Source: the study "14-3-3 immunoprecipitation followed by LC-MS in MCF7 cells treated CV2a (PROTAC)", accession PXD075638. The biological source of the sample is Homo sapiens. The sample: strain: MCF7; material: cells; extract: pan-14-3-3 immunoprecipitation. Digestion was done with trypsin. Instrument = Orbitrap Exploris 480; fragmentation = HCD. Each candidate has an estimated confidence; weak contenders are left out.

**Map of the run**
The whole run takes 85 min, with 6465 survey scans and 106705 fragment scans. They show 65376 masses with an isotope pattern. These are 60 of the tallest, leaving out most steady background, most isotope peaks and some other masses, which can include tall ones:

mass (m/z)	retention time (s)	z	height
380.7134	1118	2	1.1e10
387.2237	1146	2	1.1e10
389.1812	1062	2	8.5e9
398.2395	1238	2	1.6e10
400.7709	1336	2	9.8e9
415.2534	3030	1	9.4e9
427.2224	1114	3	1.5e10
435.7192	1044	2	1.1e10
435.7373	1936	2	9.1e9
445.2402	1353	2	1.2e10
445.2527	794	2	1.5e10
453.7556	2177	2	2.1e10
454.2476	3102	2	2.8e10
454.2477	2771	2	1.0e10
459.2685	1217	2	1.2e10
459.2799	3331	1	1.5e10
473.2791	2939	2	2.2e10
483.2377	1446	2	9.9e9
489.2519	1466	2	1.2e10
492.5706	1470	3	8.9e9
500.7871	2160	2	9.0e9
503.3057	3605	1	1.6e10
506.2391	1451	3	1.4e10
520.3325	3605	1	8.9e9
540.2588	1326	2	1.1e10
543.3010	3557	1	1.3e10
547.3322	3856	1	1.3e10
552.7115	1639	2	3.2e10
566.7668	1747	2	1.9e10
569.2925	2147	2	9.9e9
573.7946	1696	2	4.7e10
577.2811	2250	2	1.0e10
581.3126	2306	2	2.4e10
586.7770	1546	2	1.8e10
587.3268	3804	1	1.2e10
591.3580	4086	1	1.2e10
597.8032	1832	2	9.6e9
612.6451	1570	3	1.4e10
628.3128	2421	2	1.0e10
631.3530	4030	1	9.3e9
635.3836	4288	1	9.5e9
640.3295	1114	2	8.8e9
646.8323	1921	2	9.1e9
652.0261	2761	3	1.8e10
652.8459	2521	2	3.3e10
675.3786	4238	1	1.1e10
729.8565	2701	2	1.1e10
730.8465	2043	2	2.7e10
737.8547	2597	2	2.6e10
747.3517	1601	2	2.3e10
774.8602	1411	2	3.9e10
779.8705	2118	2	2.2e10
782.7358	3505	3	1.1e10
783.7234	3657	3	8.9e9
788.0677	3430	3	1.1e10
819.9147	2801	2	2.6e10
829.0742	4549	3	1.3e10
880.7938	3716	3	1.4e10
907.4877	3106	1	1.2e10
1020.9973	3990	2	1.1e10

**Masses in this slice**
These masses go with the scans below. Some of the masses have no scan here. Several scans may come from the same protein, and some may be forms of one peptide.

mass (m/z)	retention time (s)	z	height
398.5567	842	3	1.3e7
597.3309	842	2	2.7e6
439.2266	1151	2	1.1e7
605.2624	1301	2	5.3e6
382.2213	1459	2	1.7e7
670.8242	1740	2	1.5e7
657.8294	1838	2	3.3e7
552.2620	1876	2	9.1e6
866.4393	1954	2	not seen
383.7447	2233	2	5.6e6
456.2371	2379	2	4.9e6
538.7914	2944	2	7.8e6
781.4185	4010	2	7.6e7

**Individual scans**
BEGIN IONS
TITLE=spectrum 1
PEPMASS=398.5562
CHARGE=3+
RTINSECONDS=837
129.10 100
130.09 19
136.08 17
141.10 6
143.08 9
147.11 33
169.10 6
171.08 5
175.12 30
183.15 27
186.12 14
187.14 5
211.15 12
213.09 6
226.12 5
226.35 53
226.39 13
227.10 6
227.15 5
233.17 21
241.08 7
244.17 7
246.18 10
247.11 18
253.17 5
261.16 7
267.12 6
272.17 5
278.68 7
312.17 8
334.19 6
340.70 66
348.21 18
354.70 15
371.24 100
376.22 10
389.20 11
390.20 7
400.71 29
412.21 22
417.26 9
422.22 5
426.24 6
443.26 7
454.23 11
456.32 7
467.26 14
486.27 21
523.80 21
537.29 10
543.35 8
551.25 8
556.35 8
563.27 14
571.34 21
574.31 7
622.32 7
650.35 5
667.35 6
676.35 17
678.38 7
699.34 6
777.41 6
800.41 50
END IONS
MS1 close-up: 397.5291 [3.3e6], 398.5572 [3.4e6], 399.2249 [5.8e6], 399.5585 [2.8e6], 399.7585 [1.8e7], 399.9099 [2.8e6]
Assignments: y1 (175.12), y3 (371.24), y3++ (186.12), y4 (486.27), y5++ (312.17), y7 (777.41), y7++ (389.20), y8++ (467.26), y9++ (523.80), b2 (261.16), b3 (417.26), b5 (571.34), b6++ (354.70), b7++ (412.21), a2 (233.17), a5 (543.35)
Best hit: FLRPGHDPVR 99%
Source protein: LLGL scribble cell polarity complex component 2 (LLGL2, Q6P1M3)

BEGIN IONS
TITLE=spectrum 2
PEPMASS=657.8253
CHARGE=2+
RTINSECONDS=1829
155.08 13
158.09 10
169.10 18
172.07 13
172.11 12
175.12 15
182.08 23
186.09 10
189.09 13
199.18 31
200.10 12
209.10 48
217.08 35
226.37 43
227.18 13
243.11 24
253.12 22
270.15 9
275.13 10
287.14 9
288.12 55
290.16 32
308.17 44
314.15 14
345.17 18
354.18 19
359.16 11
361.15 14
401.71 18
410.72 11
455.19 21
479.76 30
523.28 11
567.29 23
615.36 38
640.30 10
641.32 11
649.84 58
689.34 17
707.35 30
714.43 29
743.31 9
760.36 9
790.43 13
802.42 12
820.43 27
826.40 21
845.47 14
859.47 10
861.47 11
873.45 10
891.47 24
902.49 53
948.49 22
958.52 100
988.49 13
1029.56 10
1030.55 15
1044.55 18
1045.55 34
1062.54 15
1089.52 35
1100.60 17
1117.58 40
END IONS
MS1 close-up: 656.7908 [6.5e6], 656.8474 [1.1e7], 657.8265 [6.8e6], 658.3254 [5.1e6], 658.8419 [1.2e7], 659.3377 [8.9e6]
Assignments: y1 (182.08), y2 (253.12), b2 (209.10), b3 (308.17), b7 (707.35), b7++ (354.18), b8 (820.43), b8++ (410.72), b9 (891.47), b10 (948.49), b11 (1062.54), b12++ (567.29), y11-NH3 (1089.52), b3-H2O (290.16), b7-H2O (689.34), b7-H2O++ (345.17), b8-H2O (802.42), b8-H2O++ (401.71), internal-AGN (243.11), internal-AGNA (314.15)
Best hit: HAVPTNSLAGNAY 99%
Source protein: Forkhead box protein K1 (FOXK1, P85037)

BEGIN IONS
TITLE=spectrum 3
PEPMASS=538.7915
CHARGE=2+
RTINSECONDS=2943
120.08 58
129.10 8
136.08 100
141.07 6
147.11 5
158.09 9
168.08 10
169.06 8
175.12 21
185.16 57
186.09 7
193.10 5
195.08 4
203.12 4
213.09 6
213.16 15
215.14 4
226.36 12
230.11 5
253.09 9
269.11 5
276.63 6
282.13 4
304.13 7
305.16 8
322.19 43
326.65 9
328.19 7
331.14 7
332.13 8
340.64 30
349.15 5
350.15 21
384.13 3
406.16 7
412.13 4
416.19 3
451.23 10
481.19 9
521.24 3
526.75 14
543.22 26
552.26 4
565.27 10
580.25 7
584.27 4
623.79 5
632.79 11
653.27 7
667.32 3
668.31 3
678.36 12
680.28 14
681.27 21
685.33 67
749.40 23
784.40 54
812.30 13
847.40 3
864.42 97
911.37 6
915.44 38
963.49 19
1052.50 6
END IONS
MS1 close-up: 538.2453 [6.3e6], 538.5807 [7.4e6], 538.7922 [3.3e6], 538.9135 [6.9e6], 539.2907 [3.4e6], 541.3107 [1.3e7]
Assignments: y1 (175.12), y2 (322.19), y3 (451.23), y4 (565.27), y5 (678.36), y6 (749.40), y7 (864.42), y8 (963.49), b2 (213.16), b3 (328.19), y1-NH3 (158.09), y2-NH3 (305.16), y7-NH3 (847.40), a2 (185.16), Imm-F (120.08)
Best hit: IVDALNEFR 99%
Source protein: Folliculin-interacting protein 1 (FNIP1, Q8TF40)
Probable second peptide in the scan: QGYPDHMVFSEFR, 3+, precursor 538.25. Ions: b2 (186.09), b3 (349.15), y5 (685.33), y6 (784.40), y7 (915.44), y8 (1052.50)

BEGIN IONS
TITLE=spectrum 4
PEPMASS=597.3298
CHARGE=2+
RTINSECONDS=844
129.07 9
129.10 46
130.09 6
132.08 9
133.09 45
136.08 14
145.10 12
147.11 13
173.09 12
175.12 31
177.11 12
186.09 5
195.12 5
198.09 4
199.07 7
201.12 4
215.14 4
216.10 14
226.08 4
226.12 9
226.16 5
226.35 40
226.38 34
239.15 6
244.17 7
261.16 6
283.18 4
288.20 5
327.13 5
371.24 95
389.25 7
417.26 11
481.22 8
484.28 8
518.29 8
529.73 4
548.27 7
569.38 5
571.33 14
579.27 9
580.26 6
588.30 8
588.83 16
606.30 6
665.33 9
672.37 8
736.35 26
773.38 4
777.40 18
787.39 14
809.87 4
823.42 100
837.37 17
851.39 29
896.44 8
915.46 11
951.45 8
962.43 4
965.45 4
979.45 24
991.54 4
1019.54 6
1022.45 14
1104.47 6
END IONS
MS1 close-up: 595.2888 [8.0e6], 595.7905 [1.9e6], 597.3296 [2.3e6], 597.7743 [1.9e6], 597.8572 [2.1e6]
The same neutral mass as scan 1, in a different charge state and at about the same time. Recurring here: scan 1's b2, b3, y1, y3 and y7.
Assignments: y1 (175.12), y3 (371.24), y7 (777.40), b2 (261.16), b3 (417.26), b7 (823.42), b9 (1019.54), y5-NH3 (606.30)
Best hit: FLRPGHDPVR 90%
Source protein: LLGL scribble cell polarity complex component 2 (LLGL2, Q6P1M3)

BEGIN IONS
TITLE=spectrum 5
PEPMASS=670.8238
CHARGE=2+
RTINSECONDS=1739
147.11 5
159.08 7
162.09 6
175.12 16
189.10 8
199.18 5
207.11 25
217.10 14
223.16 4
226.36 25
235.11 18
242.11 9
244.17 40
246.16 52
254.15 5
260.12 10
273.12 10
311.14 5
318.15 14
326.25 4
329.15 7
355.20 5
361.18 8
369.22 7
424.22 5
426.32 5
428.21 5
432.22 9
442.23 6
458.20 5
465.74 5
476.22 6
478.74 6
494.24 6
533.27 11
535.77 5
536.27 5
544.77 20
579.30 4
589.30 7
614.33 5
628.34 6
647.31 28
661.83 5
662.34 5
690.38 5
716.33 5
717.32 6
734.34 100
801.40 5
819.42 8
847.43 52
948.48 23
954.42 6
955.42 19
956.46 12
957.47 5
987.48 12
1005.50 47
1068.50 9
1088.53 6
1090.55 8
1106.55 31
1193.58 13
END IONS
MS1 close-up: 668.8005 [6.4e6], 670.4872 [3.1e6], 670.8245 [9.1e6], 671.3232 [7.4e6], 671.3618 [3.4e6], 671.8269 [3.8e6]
Assignments: y1 (175.12), y2 (246.16), y3 (361.18), y4 (432.22), y5 (533.27), y6 (647.31), y7 (734.34), y8 (847.43), y8++ (424.22), y9 (948.48), y10 (1005.50), y11 (1106.55), y12 (1193.58), b2 (235.11), y7-H2O (716.33), y7-NH3 (717.32), y9-H2O++ (465.74), y10-H2O (987.48), y11-H2O (1088.53), y11-H2O++ (544.77), b2-H2O (217.10), b3-H2O (318.15), b5-H2O (476.22), b6-H2O (589.30), a2 (207.11), prec-H2O++ (661.83), internal-TG (159.08), internal-TGT-H2O (242.11), internal-TGT (260.12)
Best hit: FSTGTLSNTADAR 99%
Source protein: Protein cordon-bleu (COBL, O75128)

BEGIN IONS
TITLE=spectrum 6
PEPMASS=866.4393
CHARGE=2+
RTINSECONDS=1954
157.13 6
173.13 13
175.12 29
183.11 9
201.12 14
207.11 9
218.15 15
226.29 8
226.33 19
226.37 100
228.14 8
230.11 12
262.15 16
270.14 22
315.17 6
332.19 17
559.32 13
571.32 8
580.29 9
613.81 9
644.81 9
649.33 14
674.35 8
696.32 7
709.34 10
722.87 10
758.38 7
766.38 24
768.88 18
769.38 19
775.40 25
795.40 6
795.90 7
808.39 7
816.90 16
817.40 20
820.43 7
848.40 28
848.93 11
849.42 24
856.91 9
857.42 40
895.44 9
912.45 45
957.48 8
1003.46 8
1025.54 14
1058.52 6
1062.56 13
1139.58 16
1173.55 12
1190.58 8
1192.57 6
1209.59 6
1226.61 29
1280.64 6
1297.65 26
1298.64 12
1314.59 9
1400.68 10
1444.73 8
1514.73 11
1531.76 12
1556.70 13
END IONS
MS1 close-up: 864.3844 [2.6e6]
Assignments: y2 (218.15), y3 (332.19), y5 (559.32), y6 (674.35), y7 (775.40), y8 (912.45), y9 (1025.54), y10 (1139.58), y11 (1226.61), y11++ (613.81), y12 (1297.65), y12++ (649.33), y13 (1444.73), y13++ (722.87), y14 (1531.76), y14++ (766.38), y15++ (816.90), b2 (201.12), b8 (820.43), b9 (957.48), b10 (1058.52), b11 (1173.55), b13 (1400.68), b14 (1514.73), y3-NH3 (315.17), y7-NH3 (758.38), y8-NH3 (895.44), y11-NH3 (1209.59), y12-NH3 (1280.64), y15-NH3++ (808.39), b2-H2O (183.11), b3-H2O (270.14), a2 (173.13), prec-H2O++ (857.42), internal-NL (228.14), y15++ isotope (817.40)
Best hit: VTSFASNLHTDNLNAK 99%
Source protein: Protein cordon-bleu (COBL, O75128)

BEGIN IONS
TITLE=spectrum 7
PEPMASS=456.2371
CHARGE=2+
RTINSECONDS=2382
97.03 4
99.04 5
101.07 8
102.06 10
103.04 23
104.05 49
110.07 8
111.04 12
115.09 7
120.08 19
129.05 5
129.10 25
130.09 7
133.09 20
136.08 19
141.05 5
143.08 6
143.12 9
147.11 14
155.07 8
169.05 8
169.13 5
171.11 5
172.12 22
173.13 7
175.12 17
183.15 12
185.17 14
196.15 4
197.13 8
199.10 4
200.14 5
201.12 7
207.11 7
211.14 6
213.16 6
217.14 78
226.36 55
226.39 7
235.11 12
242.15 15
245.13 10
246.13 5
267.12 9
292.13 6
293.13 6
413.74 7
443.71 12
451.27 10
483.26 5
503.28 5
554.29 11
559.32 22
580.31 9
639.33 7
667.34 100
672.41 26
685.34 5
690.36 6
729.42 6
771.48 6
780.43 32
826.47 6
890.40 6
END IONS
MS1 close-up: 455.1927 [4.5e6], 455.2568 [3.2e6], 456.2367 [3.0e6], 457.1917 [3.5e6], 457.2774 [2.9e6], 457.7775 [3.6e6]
Assignments: y1 (175.12), y3 (451.27), y4 (580.31), y5 (667.34), y6 (780.43), b2 (245.13), a2 (217.14), Imm-E (102.06), Imm-M (104.05), Imm-Y (136.08)
Best hit: MLSEYLR 98%
Source protein: Folliculin-interacting protein 1 (FNIP1, Q8TF40) (or a close relative)

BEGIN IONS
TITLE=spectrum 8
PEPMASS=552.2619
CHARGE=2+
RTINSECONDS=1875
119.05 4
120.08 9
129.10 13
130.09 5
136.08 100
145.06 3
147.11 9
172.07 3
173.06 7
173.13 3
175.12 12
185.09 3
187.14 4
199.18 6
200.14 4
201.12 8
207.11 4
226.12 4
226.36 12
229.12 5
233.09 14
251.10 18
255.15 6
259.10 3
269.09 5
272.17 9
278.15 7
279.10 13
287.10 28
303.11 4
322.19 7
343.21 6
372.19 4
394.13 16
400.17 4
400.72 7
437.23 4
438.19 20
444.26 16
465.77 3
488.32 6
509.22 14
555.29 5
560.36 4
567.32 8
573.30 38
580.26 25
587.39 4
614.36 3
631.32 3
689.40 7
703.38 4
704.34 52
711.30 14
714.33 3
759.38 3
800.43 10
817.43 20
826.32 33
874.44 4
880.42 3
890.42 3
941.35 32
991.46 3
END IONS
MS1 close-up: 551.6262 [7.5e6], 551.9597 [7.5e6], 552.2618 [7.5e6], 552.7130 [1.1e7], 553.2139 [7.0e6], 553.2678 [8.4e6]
Assignments: y1 (175.12), y2 (272.17), y3 (343.21), y4 (444.26), y5 (573.30), y6 (704.34), y7 (817.43), b2 (173.06), b3 (287.10), y2-NH3 (255.15), y5-H2O (555.29), b3-H2O (269.09), a2 (145.06), a3 (259.10)
Best hit: DGNLMETAPR 99%
Source protein: Protein cordon-bleu (COBL, O75128)
Probable second peptide in the scan: YDDMAAC(+57.02)MK, 2+, precursor 552.71. Ions: y1 (147.11), y2 (278.15), b2 (279.10), b3 (394.13), y4 (509.22), y5 (580.26), y6 (711.30), y8 (941.35)

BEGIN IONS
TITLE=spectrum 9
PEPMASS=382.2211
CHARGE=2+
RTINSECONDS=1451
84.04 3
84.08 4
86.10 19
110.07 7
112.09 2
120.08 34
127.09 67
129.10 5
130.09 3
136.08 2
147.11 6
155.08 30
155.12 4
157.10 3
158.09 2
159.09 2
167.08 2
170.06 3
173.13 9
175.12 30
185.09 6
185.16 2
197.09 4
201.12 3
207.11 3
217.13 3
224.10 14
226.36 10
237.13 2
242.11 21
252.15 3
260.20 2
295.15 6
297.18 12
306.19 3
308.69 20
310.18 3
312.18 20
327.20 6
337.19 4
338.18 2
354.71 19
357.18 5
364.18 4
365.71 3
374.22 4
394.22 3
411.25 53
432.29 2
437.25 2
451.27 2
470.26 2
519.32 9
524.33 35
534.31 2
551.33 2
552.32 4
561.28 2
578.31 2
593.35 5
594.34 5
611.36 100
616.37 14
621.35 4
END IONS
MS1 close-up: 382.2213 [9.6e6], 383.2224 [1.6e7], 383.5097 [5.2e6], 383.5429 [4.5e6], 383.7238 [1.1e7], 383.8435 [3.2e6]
Assignments: y1 (147.11), y2 (260.20), y4 (432.29), y5 (519.32), y6 (616.37), y6++ (308.69), y1-H2O (129.10), y1-NH3 (130.09), a2 (217.13), Imm-K-NH3 (84.08), Imm-L/I (86.10), Imm-F (120.08)
Best hit: FPSTAIK 80%; alternatively something else 20%
Source protein: Forkhead box protein K1 (FOXK1, P85037), if the peptide is right

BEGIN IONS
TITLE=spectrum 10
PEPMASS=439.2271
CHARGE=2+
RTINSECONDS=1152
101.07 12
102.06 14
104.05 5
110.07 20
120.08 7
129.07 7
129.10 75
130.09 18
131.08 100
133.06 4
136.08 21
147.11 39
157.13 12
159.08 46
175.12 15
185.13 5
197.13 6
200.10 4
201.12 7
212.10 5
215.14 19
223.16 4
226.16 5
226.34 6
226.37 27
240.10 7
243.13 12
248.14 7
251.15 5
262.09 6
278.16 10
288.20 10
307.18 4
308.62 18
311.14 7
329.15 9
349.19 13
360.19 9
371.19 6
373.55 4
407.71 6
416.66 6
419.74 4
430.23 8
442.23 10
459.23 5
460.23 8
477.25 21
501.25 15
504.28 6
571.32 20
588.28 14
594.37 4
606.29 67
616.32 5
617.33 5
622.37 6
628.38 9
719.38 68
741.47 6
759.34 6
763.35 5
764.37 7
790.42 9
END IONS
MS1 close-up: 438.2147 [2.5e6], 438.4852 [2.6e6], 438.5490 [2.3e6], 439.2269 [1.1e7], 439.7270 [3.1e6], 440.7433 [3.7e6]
Assignments: y1 (147.11), y2 (278.16), y3 (349.19), y4 (477.25), y5 (606.29), y6 (719.38), y6++ (360.19), y7 (790.42), b2 (159.08), y1-H2O (129.10), y1-NH3 (130.09), y5-H2O (588.28), a2 (131.08), internal-AI-CO (157.13), internal-AI (185.13), internal-QA (200.10), internal-IE-CO (215.14), internal-IE (243.13), internal-EQA-H2O (311.14), internal-EQA (329.15), internal-IEQ (371.19), internal-AIEQ (442.23), Imm-Q (101.07), Imm-E (102.06), Imm-M (104.05)
Best hit: SAIEQAMK 99%
Source protein: Folliculin-interacting protein 1 (FNIP1, Q8TF40)

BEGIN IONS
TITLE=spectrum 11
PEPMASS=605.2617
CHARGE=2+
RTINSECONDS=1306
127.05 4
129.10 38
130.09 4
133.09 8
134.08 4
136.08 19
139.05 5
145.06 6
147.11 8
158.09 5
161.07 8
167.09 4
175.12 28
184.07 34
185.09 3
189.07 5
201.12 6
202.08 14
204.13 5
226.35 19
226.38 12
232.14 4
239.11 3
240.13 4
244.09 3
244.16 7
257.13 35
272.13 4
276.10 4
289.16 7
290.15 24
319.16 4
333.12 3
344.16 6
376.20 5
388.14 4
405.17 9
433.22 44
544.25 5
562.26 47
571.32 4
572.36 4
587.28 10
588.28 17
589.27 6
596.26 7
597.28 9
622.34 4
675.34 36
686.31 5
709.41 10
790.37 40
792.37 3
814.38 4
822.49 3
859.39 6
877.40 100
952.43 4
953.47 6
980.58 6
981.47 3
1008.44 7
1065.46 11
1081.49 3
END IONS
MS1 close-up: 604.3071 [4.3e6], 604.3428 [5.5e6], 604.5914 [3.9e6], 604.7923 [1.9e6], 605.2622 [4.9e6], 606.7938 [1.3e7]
Assignments: y1 (175.12), y2 (232.14), y3 (289.16), y4 (376.20), y5 (433.22), y6 (562.26), y7 (675.34), y8 (790.37), y9 (877.40), y10 (1008.44), y11 (1065.46), b2 (145.06), b3 (202.08), b4 (333.12), y1-NH3 (158.09), y3-NH3 (272.13), y6-H2O (544.25), y9-H2O (859.39), b2-H2O (127.05), b3-H2O (184.07), prec-H2O++ (596.26), internal-GM-CO (161.07), internal-GM (189.07), internal-SGM (276.10)
Best hit: GSGMSDLEGSGGR 99%
Source protein: Proline-rich protein 5 (PRR5, P85299)

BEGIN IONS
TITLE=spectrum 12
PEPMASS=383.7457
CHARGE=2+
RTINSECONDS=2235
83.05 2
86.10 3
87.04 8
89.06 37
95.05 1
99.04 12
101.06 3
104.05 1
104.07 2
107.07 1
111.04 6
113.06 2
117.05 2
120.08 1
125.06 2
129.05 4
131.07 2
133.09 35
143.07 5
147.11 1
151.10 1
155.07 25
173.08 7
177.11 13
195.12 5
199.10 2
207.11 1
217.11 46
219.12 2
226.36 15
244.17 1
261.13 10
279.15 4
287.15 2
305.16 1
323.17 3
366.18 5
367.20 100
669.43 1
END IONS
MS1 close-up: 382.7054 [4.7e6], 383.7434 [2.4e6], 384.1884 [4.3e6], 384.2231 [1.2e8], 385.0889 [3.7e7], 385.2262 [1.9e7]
Assignments: y1 (147.11), y2 (244.17), y6 (669.43), Imm-L/I (86.10)
Best hit: PALQLPK 35%; alternatively something else 65%
Source protein: Forkhead box protein K1 (FOXK1, P85037), if the peptide is right

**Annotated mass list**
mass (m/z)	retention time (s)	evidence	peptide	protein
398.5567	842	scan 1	FLRPGHDPVR	LLGL2
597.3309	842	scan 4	FLRPGHDPVR	LLGL2
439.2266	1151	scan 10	SAIEQAMK	FNIP1
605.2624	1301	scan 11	GSGMSDLEGSGGR	PRR5
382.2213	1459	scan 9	FPSTAIK (uncertain)	FOXK1, if the peptide is right
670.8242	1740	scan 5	FSTGTLSNTADAR	COBL
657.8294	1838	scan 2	HAVPTNSLAGNAY	FOXK1
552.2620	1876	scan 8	DGNLMETAPR	COBL
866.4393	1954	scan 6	VTSFASNLHTDNLNAK	COBL
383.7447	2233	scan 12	PALQLPK (only a guess)	FOXK1, if the peptide is right
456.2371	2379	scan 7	MLSEYLR	FNIP1 (or a close relative)
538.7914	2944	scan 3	IVDALNEFR	FNIP1
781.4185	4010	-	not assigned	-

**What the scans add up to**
- Scans 3, 7 and 10: 3 peptides of Folliculin-interacting protein 1 (FNIP1, Q8TF40). These scans cover residues 368-375, 393-401 and 1120-1126 of its 1166 residues. 1 of the peptides could also come from a close relative.
- Scans 5, 6 and 8: 3 peptides of Protein cordon-bleu (COBL, O75128). These scans cover residues 621-646 and 1226-1238 of its 1261 residues.